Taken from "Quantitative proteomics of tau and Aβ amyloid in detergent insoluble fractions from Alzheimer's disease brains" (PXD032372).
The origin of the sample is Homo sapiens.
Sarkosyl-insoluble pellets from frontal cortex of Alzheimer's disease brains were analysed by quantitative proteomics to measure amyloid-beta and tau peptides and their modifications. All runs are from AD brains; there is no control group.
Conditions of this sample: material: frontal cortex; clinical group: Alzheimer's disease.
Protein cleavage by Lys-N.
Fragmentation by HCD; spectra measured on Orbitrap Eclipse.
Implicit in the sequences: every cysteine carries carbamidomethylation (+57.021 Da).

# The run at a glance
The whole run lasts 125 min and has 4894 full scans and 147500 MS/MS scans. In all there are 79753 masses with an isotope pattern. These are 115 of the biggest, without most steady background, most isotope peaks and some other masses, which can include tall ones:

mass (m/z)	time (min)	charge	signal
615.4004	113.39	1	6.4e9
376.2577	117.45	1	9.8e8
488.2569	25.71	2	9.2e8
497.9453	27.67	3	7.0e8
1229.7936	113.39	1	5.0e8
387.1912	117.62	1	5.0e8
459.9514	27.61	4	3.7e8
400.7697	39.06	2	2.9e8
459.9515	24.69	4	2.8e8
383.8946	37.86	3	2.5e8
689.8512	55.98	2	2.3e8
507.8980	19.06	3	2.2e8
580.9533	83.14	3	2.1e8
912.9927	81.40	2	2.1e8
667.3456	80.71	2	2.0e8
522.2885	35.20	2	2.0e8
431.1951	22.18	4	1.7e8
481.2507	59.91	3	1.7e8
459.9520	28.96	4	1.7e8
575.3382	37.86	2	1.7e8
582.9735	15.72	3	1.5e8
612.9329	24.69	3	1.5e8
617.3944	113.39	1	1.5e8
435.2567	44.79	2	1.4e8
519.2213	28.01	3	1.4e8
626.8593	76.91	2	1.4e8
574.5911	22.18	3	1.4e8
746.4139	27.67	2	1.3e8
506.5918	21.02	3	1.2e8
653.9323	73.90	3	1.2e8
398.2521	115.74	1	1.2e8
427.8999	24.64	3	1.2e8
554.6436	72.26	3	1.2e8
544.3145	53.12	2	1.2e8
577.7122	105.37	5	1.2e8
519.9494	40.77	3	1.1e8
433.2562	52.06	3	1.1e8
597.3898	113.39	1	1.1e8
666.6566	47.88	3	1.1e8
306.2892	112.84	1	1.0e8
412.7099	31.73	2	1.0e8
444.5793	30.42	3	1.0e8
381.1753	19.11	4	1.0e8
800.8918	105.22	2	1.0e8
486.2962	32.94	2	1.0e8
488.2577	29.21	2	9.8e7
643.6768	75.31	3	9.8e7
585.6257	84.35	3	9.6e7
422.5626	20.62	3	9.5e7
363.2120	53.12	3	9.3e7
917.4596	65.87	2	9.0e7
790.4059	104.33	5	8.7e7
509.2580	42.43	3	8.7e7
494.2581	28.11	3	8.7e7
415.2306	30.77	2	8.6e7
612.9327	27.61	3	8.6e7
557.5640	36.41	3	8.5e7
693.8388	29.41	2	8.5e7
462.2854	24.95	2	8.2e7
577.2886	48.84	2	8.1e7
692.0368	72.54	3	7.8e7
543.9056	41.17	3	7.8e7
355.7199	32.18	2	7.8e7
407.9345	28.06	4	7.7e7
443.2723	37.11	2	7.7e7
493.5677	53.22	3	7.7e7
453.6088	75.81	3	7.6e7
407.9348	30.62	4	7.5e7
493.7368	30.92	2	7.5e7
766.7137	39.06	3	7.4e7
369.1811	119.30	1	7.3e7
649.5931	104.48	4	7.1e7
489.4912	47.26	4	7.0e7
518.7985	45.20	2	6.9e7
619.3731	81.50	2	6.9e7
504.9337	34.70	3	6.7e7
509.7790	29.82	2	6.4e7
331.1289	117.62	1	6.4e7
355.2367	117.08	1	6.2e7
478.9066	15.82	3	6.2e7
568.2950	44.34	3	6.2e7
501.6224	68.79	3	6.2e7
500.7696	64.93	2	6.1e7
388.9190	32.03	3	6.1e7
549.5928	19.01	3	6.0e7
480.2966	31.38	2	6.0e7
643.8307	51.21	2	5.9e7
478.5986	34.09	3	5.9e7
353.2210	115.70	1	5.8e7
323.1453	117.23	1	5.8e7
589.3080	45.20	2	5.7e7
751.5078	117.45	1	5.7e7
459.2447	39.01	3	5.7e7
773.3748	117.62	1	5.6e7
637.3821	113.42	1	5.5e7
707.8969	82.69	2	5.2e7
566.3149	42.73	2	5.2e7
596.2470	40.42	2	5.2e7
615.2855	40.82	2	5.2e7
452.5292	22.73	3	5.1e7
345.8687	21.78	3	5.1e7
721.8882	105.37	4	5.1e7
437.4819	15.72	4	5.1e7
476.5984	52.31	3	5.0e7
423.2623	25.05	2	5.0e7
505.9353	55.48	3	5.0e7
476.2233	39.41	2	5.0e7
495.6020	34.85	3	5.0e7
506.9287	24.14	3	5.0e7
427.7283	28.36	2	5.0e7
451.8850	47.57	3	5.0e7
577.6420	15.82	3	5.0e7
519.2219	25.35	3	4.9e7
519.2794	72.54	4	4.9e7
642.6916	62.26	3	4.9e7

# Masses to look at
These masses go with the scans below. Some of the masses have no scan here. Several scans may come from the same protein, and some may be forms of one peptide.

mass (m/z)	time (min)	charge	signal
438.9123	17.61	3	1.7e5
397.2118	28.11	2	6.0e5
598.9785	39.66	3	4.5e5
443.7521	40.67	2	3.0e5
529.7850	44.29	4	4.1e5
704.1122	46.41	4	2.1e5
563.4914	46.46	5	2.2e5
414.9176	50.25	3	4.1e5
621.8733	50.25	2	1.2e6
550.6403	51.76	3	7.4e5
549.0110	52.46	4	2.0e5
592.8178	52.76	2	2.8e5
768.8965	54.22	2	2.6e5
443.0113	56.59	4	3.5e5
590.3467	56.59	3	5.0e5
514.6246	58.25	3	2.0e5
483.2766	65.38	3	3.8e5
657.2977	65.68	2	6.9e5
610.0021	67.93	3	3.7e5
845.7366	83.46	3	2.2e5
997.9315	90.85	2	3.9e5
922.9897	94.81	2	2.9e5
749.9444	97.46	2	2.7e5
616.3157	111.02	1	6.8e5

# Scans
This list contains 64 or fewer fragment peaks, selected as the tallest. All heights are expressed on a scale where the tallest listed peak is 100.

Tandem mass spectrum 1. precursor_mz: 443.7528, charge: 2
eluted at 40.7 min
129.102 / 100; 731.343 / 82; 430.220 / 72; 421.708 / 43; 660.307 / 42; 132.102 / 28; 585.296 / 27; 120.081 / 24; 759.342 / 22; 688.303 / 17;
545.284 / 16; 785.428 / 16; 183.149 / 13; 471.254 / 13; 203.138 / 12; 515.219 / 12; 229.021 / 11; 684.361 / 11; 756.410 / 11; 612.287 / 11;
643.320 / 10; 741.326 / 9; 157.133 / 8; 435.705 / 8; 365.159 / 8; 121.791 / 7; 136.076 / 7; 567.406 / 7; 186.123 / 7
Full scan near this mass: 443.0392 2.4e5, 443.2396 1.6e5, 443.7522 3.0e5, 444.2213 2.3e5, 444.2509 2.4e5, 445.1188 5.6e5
Labelled peaks: 132.102 is y1; 203.138 is y2; 471.254 is b5; 585.296 is b6; 684.361 is b7
Match: KVDGANVAL 90%

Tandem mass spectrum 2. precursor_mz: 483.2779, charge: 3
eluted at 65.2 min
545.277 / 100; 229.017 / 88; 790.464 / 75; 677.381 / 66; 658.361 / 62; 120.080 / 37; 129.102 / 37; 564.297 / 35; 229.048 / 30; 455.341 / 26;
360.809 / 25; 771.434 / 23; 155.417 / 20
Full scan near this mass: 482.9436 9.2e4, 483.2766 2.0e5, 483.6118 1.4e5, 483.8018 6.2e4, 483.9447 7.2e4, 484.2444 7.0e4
Labelled peaks: 545.277 is y5; 658.361 is y6; 771.434 is y7; 564.297 is b4; 677.381 is b5; 790.464 is b6; 120.080 is imm(F)
Match: M[Oxidation]IRFILIQNRAG 90%

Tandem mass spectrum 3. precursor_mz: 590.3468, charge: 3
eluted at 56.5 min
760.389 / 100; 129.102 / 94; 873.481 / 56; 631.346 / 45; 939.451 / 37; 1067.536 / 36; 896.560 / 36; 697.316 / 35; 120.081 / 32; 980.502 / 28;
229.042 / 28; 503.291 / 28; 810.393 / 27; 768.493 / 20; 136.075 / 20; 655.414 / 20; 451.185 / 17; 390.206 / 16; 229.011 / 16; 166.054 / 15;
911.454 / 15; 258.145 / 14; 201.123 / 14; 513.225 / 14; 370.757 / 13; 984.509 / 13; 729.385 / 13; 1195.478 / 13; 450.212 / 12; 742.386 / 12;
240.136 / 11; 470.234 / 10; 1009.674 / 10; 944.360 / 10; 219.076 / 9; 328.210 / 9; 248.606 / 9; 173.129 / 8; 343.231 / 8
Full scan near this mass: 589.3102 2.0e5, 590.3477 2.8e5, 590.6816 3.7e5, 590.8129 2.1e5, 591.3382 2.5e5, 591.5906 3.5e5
Labelled peaks: 390.206 is y3; 503.291 is y4; 631.346 is y5; 760.389 is y6; 873.481 is y7; 655.414 is b6; 328.210 is b6++; 768.493 is b7; 896.560 is b8; 742.386 is y6-H2O; 984.509 is y8-NH3
Match: KVKLADIQIEQLNRT 99%

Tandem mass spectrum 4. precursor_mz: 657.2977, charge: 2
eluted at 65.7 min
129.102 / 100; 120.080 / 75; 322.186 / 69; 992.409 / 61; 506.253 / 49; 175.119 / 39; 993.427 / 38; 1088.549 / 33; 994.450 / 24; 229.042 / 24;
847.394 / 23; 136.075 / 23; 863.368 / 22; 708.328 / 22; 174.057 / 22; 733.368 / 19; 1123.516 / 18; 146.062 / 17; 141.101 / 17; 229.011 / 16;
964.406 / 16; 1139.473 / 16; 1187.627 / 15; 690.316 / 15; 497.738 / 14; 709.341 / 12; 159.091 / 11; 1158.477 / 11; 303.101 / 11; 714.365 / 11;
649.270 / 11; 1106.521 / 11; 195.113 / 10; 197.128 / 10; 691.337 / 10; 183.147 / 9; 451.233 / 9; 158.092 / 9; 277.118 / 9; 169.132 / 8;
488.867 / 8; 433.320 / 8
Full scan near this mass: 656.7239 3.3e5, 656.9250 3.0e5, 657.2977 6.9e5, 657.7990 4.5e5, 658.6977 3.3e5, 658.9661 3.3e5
Labelled peaks: 175.119 is y1; 322.186 is y2; 451.233 is y3; 708.328 is y5; 506.253 is y7++; 174.057 is b1; 303.101 is b2; 863.368 is b6; 992.409 is b7; 1139.473 is b8; 158.092 is y1-NH3; 690.316 is y5-H2O; 847.394 is y6-NH3; 497.738 is y7-NH3++; 1123.516 is y8-NH3; 146.062 is a1; 277.118 is internal EF; 120.080 is imm(F)
Match: [Acetyl]-MEFRQEEFR 99%

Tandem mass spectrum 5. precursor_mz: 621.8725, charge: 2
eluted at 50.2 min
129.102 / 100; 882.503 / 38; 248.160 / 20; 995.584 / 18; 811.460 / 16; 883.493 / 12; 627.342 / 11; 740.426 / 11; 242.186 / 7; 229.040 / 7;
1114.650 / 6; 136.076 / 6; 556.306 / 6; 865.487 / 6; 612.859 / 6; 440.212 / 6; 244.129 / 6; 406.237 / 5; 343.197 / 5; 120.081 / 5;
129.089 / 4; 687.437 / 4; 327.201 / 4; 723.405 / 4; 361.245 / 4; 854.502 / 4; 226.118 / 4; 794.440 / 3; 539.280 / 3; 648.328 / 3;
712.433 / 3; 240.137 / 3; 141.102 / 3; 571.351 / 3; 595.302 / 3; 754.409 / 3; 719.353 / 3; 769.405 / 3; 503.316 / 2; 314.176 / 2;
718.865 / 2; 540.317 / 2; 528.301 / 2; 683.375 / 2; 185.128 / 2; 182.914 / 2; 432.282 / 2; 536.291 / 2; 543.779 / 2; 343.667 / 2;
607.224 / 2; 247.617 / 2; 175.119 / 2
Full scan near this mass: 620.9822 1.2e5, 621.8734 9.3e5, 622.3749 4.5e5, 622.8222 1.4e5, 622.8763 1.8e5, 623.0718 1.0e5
Labelled peaks: 248.160 is y2; 361.245 is y3; 432.282 is y4; 503.316 is y5; 687.437 is y7; 1114.650 is y11; 244.129 is b2; 343.197 is b3; 556.306 is b5; 627.342 is b6; 314.176 is b6++; 740.426 is b7; 811.460 is b8; 406.237 is b8++; 882.503 is b9; 995.584 is b10; 226.118 is b2-H2O; 440.212 is b4-NH3; 539.280 is b5-NH3; 723.405 is b7-NH3; 794.440 is b8-NH3; 865.487 is b9-NH3; 712.433 is a7; 854.502 is a9; 612.859 is precursor-H2O++; 185.128 is internal AI; 242.186 is internal IK; 327.201 is internal AIAA
Match: KDVNVAIAAIKT 99%

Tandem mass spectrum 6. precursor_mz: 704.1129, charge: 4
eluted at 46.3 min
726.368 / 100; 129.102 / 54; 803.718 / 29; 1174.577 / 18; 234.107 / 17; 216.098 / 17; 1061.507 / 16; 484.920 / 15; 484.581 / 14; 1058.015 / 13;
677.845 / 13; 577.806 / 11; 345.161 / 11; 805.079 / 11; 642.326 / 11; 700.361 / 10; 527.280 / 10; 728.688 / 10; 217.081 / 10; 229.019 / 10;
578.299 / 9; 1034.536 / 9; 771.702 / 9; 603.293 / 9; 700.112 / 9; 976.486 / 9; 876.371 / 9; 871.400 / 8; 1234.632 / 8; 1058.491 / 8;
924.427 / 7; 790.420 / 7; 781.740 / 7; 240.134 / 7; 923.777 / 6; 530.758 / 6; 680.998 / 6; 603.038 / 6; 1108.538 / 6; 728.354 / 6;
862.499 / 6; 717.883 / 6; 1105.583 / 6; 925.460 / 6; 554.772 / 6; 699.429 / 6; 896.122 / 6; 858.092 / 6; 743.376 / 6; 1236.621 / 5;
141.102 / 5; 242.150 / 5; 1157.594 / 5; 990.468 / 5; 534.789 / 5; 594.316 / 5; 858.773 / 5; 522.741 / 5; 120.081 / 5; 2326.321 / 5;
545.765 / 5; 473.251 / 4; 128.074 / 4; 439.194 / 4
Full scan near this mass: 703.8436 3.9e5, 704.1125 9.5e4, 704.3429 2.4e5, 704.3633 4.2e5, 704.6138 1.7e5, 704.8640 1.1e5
Labelled peaks: 577.806 is y12++; 642.326 is y13++; 677.845 is y14++; 726.368 is y15++; 484.581 is y15+++; 790.420 is y16++; 527.280 is y16+++; 976.486 is y20++; 1058.015 is y21++; 743.376 is y22+++; 858.092 is y25+++; 473.251 is b4; 699.429 is b6; 862.499 is b7; 1034.536 is b9; 1105.583 is b10; 1234.632 is b11; 345.161 is internal LCA; 484.920 is y15+++ M+1
Match: KLCALLYGDAEKPAESGGSQPPRAAAR 90%

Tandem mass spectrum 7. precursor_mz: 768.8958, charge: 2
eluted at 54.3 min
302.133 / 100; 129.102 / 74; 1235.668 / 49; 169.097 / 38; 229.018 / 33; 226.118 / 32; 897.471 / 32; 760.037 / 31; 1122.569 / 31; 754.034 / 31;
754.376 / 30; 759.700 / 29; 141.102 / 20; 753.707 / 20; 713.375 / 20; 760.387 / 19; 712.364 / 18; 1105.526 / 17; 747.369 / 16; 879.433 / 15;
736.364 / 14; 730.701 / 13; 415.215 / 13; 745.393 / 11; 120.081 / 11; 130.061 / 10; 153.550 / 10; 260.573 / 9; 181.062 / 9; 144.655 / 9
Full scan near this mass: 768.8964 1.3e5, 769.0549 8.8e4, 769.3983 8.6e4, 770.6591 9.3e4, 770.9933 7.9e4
Labelled peaks: 302.133 is y3; 415.215 is y4; 713.375 is b6; 897.471 is b8; 1122.569 is b10; 1235.668 is b11; 1105.526 is b10-NH3; 760.387 is precursor-NH3++
Match: KQVVEEPSPQLPAD 90%

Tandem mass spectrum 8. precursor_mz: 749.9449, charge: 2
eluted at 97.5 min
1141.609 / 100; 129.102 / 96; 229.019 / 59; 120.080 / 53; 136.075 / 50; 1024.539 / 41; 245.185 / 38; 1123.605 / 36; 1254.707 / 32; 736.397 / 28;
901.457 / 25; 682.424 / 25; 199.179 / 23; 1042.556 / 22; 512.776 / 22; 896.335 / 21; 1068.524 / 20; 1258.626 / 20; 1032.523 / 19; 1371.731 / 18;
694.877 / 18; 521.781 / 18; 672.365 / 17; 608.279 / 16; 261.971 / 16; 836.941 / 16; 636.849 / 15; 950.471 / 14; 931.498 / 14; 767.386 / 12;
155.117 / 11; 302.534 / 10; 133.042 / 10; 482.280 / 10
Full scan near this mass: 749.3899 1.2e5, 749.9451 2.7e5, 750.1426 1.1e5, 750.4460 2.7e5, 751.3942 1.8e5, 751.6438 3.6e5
Labelled peaks: 245.185 is y2; 682.424 is b8; 1042.556 is b12; 521.781 is b12++; 1141.609 is b13; 1254.707 is b14; 1024.539 is b12-H2O; 512.776 is b12-H2O++; 1123.605 is b13-H2O
Match: KGAAALGIGTDSVILI 90%

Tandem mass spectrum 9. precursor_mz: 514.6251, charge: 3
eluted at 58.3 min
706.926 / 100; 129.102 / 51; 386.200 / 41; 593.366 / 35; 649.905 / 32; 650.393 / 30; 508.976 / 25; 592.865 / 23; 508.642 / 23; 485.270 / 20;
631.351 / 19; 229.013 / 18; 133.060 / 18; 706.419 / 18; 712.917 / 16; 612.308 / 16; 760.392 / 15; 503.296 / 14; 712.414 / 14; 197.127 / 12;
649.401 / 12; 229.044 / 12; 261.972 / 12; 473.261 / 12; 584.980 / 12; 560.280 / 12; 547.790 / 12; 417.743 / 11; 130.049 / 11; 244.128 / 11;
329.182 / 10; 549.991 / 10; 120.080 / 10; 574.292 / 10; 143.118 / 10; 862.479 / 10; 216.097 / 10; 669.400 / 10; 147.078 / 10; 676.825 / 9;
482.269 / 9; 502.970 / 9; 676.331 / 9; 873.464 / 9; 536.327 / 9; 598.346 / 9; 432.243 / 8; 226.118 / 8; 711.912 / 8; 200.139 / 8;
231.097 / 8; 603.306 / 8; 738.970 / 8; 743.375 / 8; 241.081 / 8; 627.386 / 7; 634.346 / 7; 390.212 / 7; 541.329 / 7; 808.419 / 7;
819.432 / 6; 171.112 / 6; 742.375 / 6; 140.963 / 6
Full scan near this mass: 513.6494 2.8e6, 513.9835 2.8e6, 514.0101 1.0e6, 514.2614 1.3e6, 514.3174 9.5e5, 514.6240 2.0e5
Against scan 3, this peptide measures about 227.17 Da lighter. Recurring here: scan 3's y3, y4, y5, y6 and y7. Moved by the same mass: that scan's b7 to 541.329 (b5 here), b8 to 669.400 (b6 here).
Labelled peaks: 390.212 is y3; 503.296 is y4; 631.351 is y5; 760.392 is y6; 873.464 is y7; 541.329 is b5; 669.400 is b6; 711.912 is b12++; 742.375 is y6-H2O; 743.375 is y6-NH3; 712.414 is b12++ M+1; 712.917 is b12++ M+2
Match: KLADIQIEQLNRT 90%

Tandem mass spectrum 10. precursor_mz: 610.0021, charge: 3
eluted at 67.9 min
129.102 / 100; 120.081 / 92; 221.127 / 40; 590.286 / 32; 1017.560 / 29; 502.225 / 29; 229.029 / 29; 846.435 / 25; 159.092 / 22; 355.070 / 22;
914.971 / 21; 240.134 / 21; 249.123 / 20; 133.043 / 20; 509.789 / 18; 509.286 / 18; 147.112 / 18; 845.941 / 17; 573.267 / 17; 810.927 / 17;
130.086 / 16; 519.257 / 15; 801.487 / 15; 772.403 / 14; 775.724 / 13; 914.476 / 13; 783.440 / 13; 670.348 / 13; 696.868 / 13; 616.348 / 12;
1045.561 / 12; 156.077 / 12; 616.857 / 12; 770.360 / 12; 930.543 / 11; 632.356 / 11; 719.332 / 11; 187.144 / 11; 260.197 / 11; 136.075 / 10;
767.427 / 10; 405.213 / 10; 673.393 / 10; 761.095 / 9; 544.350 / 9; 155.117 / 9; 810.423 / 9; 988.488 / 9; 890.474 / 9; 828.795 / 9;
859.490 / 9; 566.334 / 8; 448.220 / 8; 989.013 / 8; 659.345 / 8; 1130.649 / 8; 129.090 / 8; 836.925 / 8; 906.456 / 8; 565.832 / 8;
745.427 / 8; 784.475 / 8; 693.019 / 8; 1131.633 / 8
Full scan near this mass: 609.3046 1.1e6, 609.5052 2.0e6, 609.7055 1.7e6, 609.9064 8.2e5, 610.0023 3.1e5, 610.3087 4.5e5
Labelled peaks: 147.112 is y1; 260.197 is y2; 632.356 is y5; 859.490 is y7; 1045.561 is y8; 670.348 is b6; 783.440 is b7; 129.102 is y1-H2O; 130.086 is y1-NH3; 159.092 is imm(W)
Match: KAQNDLIWNIKDELK 90%
Probably mixed in: KEFNAETFTFHADICTLSEKERQIK [z=5] - 405.213 is b3; 519.257 is b4; 673.393 is y5; 719.332 is b6; 801.487 is y6; 1017.560 is y8; 1130.649 is y9

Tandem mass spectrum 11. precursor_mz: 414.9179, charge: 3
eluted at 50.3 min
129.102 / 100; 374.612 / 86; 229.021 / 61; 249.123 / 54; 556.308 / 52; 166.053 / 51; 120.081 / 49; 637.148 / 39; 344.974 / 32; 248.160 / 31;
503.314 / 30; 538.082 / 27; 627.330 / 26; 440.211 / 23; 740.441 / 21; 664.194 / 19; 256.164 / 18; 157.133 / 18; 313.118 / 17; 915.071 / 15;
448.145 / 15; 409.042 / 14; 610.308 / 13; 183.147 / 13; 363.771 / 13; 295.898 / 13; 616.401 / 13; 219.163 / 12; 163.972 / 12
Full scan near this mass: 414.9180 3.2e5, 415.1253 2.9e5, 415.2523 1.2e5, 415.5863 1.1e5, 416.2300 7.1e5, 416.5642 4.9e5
The same neutral mass as scan 5, at another charge and at about the same time. The peaks in common include that scan's b5, y2 and y5.
Labelled peaks: 248.160 is y2; 503.314 is y5; 616.401 is y6; 556.308 is b5; 440.211 is b4-NH3; 256.164 is internal AIA
Match: KDVNVAIAAIKT 90%

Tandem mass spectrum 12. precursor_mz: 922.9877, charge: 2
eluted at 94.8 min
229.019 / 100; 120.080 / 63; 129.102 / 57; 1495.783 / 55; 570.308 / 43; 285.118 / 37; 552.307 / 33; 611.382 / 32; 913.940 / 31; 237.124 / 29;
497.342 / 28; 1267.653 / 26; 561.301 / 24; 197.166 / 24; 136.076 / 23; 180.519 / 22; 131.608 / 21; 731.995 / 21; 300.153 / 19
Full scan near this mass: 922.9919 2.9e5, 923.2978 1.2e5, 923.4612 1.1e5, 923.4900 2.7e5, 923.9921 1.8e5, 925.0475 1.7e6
Labelled peaks: 237.124 is y2; 497.342 is b5; 611.382 is b6; 570.308 is b11++; 1267.653 is b13; 1495.783 is b15; 561.301 is b11-H2O++; 120.080 is imm(F)
Match: KLAALNPESNTAGLDIFA 90%

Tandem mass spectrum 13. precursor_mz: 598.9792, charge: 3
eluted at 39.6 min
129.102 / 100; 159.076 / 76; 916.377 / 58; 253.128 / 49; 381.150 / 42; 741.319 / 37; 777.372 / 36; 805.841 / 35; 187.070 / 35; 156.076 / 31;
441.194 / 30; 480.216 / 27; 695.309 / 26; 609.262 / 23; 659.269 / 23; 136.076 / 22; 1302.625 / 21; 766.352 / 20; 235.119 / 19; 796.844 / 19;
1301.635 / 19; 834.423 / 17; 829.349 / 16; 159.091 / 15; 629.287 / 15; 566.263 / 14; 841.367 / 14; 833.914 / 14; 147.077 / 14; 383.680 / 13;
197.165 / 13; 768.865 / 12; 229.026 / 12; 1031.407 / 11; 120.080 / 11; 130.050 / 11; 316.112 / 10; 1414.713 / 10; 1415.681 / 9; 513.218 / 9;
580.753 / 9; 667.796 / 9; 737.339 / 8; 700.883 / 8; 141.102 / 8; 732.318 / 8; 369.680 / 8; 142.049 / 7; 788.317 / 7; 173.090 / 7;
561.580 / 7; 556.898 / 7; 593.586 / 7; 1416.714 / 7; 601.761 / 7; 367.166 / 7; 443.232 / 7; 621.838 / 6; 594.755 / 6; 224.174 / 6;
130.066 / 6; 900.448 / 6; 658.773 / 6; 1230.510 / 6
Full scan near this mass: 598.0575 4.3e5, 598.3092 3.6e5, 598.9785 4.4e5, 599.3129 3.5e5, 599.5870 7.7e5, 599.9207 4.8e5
Labelled peaks: 156.076 is y1; 253.128 is y2; 367.166 is y3; 777.372 is y14++; 833.914 is y15++; 621.838 is b12++; 235.119 is y2-H2O; 768.865 is y14-NH3++; 224.174 is b2-H2O; 159.091 is imm(W); 834.423 is y15++ M+1
Match: KLSGVERANSVTWNPH 90%

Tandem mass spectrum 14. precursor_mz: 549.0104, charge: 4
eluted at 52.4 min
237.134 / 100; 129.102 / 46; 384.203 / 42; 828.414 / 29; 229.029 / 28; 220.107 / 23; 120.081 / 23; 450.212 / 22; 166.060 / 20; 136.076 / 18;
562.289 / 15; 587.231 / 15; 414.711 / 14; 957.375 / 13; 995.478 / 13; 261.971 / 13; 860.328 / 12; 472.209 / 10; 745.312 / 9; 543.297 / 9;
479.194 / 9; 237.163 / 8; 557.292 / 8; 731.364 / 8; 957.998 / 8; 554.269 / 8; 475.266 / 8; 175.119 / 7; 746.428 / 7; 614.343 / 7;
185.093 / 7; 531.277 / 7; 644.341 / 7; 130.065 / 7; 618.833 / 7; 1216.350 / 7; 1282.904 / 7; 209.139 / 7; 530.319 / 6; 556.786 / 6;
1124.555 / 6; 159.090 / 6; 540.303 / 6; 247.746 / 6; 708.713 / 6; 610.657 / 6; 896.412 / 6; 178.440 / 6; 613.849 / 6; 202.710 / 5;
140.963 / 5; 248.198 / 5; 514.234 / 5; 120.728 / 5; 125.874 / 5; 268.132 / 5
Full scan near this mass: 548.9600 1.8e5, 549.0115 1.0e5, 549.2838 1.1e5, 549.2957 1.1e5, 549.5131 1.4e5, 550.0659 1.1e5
Labelled peaks: 175.119 is y1; 472.209 is y3; 587.231 is y4; 745.312 is y6; 860.328 is y7; 957.375 is y8; 479.194 is y8++; 562.289 is b8++; 618.833 is b9++; 120.081 is imm(F); 136.076 is imm(Y); 159.090 is imm(W)
Match: KVFRQYWDIPDGTDCHR 90%

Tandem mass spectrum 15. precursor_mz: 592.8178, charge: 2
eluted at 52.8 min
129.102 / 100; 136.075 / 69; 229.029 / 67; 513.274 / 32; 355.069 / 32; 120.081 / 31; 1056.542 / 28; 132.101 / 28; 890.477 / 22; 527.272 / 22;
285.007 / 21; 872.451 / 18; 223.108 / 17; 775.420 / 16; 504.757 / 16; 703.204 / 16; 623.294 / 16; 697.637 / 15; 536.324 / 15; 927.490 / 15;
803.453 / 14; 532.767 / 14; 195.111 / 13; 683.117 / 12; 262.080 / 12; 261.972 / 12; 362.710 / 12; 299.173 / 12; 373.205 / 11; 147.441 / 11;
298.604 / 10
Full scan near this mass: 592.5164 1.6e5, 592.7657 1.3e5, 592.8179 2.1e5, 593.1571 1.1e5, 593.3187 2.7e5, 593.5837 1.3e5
Labelled peaks: 132.101 is y1; 927.490 is y7; 1056.542 is y8; 803.453 is b6; 890.477 is b7; 527.272 is b8++; 872.451 is b7-H2O; 120.081 is imm(F); 136.075 is imm(Y)
Match: KEFREISYL 95%

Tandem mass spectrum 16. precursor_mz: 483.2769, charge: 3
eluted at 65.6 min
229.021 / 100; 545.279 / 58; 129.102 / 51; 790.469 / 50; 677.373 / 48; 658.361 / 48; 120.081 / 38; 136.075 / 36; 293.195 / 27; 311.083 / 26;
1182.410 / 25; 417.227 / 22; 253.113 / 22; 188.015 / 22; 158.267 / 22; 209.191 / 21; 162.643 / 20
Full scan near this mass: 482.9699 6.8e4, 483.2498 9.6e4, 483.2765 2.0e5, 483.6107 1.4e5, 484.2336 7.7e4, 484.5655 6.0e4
Same precursor as scan 2 and at about the same time. Recurring here: that scan's b5, b6, y5 and y6.
Labelled peaks: 545.279 is y5; 658.361 is y6; 417.227 is b3; 677.373 is b5; 790.469 is b6; 120.081 is imm(F)
Match: M[Oxidation]IRFILIQNRAG 90%

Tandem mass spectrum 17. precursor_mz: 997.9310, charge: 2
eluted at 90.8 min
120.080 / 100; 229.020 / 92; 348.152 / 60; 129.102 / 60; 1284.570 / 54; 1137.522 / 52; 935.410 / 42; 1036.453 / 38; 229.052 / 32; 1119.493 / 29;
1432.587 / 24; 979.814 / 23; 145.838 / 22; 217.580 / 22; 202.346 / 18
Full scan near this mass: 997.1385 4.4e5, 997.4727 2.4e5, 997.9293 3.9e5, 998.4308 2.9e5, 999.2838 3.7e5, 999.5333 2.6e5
Labelled peaks: 348.152 is y4; 935.410 is b8; 1036.453 is b9; 1137.522 is b10; 1284.570 is b11; 1119.493 is b10-H2O; 120.080 is imm(F)
Match: KINDDDSFTTFFSETGNG 90%

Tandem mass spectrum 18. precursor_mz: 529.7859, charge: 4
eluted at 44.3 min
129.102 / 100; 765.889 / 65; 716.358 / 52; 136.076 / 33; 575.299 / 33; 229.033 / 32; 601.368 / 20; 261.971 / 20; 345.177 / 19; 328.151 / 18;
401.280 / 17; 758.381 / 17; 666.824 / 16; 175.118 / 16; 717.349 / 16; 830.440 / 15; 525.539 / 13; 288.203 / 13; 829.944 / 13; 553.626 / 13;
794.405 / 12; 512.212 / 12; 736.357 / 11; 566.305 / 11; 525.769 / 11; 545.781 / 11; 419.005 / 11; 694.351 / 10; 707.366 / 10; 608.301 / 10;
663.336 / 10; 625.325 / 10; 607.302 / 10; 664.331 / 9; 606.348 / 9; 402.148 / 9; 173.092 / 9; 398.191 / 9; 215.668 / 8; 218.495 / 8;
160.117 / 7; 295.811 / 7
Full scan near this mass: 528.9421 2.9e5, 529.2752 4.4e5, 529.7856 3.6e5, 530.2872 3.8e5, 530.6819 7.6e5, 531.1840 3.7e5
Labelled peaks: 175.118 is y1; 288.203 is y2; 401.280 is y3; 601.368 is y5; 666.824 is y11++; 716.358 is y12++; 765.889 is y13++; 829.944 is y14++; 553.626 is y14+++; 345.177 is b3; 173.092 is b3++; 758.381 is b13++; 328.151 is b3-NH3; 830.440 is y14++ M+1
Match: KTDIKVVDRDSEEAEIIR 99%

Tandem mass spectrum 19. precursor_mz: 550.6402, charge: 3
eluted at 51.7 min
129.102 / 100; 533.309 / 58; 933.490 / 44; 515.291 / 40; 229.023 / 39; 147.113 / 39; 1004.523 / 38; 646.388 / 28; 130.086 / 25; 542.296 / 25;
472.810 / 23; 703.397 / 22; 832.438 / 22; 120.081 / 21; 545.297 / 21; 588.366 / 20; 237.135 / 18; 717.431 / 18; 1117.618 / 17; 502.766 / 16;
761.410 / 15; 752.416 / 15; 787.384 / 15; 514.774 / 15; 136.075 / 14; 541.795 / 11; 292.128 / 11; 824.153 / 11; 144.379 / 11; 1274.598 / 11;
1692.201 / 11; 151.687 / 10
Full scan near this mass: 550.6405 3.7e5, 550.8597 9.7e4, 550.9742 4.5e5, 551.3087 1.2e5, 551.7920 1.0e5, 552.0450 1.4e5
Labelled peaks: 147.113 is y1; 588.366 is y5; 703.397 is y6; 832.438 is y7; 933.490 is y8; 1004.523 is y9; 502.766 is y9++; 1117.618 is y10; 761.410 is y14++; 533.309 is b5; 646.388 is b6; 717.431 is b7; 752.416 is b14++; 129.102 is y1-H2O; 130.086 is y1-NH3; 515.291 is b5-H2O; 292.128 is internal GFS; 120.081 is imm(F)
Match: KGFSLLATEDKEALK 99%

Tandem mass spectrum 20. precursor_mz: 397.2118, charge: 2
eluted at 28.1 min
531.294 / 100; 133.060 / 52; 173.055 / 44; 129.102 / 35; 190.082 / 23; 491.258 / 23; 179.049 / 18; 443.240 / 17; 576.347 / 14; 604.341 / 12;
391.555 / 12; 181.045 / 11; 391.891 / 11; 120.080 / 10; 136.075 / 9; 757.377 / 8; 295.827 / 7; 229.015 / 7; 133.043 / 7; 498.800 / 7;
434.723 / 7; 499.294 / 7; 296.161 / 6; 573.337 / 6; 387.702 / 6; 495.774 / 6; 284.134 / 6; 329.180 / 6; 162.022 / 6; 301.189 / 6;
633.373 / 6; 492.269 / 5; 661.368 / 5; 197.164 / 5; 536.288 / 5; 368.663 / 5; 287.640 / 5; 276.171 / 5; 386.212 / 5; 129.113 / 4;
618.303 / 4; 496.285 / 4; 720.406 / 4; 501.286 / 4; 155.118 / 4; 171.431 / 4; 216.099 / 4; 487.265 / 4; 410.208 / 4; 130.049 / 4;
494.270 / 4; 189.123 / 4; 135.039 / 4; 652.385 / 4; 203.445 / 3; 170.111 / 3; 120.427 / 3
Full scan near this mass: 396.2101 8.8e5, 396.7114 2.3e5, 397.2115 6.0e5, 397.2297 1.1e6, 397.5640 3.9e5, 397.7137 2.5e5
Labelled peaks: 133.060 is y1; 190.082 is y2; 276.171 is b2; 491.258 is b5; 604.341 is b6; 661.368 is b7; 173.055 is y2-NH3; 576.347 is a6; 633.373 is a7; 216.099 is internal TGG; 329.180 is internal TGGI; 120.080 is imm(F)
Match: KFTGGIGN 75%

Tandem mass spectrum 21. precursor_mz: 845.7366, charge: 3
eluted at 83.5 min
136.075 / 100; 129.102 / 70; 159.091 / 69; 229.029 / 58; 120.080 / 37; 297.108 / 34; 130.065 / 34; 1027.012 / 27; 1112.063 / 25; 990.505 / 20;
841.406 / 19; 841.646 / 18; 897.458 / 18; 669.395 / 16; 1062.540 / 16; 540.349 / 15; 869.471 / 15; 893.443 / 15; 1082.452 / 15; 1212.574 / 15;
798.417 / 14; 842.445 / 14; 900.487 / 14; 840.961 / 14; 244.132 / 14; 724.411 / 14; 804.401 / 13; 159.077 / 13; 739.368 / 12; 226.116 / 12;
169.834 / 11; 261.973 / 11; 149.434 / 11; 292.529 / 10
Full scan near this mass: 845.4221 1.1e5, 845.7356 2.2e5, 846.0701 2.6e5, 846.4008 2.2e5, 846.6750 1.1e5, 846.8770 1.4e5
Labelled peaks: 297.108 is y2; 540.349 is b5; 669.395 is b6; 869.471 is b8; 1212.574 is b11; 1027.012 is b18++; 136.075 is imm(Y); 159.091 is imm(W)
Match: KVQALEEANNDLENKIQDWYD 90%

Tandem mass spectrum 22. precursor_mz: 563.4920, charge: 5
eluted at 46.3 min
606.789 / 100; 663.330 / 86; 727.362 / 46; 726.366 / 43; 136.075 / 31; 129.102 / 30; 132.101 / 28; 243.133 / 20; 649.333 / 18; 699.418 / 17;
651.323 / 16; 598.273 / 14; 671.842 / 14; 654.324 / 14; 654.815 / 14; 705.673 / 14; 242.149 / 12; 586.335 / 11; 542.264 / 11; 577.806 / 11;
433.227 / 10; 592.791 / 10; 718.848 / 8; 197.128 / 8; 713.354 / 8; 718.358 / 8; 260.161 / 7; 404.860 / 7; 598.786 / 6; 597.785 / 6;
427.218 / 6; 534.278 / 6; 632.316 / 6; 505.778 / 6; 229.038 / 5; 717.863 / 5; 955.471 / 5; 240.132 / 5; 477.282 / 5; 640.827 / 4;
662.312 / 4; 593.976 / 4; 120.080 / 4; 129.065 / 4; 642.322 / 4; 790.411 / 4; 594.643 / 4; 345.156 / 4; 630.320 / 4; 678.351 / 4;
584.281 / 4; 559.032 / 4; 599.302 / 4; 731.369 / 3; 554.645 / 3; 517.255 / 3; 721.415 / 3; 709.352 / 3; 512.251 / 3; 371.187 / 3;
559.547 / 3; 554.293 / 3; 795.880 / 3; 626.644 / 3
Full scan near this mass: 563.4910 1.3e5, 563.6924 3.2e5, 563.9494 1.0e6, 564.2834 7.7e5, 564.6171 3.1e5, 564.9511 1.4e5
Same neutral mass as scan 6, at another charge and at about the same time. Shared peaks include scan 6's b6, y12++, y13++, y15++ and y16++.
Labelled peaks: 505.778 is y10++; 577.806 is y12++; 642.322 is y13++; 726.366 is y15++; 790.411 is y16++; 593.976 is y18+++; 632.316 is y19+++; 651.323 is y20+++; 705.673 is y21+++; 586.335 is b5; 699.418 is b6; 721.415 is y7-NH3; 717.863 is y15-NH3++; 345.156 is internal LCA; 136.075 is imm(Y)
Match: KLCALLYGDAEKPAESGGSQPPRAAAR 90%

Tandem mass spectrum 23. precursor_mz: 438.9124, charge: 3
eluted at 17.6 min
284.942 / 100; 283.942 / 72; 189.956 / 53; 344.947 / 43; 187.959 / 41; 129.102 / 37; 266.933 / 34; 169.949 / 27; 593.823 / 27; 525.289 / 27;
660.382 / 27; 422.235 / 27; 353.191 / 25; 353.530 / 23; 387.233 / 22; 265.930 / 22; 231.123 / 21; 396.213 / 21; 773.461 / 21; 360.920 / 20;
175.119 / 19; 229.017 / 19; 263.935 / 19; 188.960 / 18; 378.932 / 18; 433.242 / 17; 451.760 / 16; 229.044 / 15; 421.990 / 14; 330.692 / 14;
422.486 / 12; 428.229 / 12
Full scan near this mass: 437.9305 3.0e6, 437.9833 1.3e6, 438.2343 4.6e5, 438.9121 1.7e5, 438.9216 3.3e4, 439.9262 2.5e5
Labelled peaks: 175.119 is y1; 660.382 is y6; 330.692 is y6++; 773.461 is y7; 387.233 is y7++; 451.760 is y8++; 525.289 is y9++; 593.823 is y10++; 396.213 is y10+++; 433.242 is precursor-NH3+++
Match: KHFELGGDKKR 99%

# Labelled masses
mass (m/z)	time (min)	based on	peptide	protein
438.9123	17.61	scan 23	KHFELGGDKKR	RPL36A (or a close relative)
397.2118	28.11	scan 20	KFTGGIGN (uncertain)	GAD2, if the peptide is right
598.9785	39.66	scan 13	KLSGVERANSVTWNPH	GAD2
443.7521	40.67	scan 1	KVDGANVAL	SEC31A
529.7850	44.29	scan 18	KTDIKVVDRDSEEAEIIR	PARP1
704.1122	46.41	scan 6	KLCALLYGDAEKPAESGGSQPPRAAAR	GAD2
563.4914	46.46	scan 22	KLCALLYGDAEKPAESGGSQPPRAAAR	GAD2
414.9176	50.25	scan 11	KDVNVAIAAIKT	TUBA8
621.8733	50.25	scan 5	KDVNVAIAAIKT	TUBA8
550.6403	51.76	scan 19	KGFSLLATEDKEALK	PARP1
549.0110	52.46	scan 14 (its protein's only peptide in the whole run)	KVFRQYWDIPDGTDCHR	NDUFA11 (rests on one peptide)
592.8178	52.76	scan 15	KEFREISYL	PARP1
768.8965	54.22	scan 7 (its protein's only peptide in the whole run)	KQVVEEPSPQLPAD	MAP2K6 (or a close relative) (rests on one peptide)
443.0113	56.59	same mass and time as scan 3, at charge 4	KVKLADIQIEQLNRT	PFDN1
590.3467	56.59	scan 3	KVKLADIQIEQLNRT	PFDN1
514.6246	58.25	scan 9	KLADIQIEQLNRT	PFDN1
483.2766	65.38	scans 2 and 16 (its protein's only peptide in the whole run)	M[Oxidation]IRFILIQNRAG	AP2S1 (rests on one peptide)
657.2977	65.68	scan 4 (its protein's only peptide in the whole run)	[Acetyl]-MEFRQEEFR	SLC17A7 (rests on one peptide)
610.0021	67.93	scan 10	KAQNDLIWNIKDELK	PARP1
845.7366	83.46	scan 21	KVQALEEANNDLENKIQDWYD	KRT9 (or a close relative), a contaminant
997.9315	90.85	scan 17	KINDDDSFTTFFSETGNG	TUBA8
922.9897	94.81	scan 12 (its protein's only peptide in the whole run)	KLAALNPESNTAGLDIFA	CLIC1 (rests on one peptide)
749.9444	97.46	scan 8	KGAAALGIGTDSVILI	GAD2
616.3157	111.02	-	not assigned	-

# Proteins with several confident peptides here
- Scans 3 and 9: 2 peptides of Prefoldin subunit 1 (PFDN1, O60925). These scans cover residues 26-40 of its 122 residues.
- Scans 5, 11 and 17: 2 peptides of Tubulin alpha-8 chain (TUBA8, Q9NY65). These scans cover residues 42-59 and 326-337 of its 449 residues.
- Scans 6, 8, 13 and 22: 3 peptides of Glutamate decarboxylase 2 (GAD2, Q05329). These scans cover residues 43-69, 287-302 and 380-395 of its 585 residues. Scan 20 may belong here too.
- Scans 10, 15, 18 and 19: 4 peptides of Poly [ADP-ribose] polymerase 1 (PARP1, P09874). These scans cover residues 182-196, 239-253, 337-345 and 798-815 of its 1014 residues.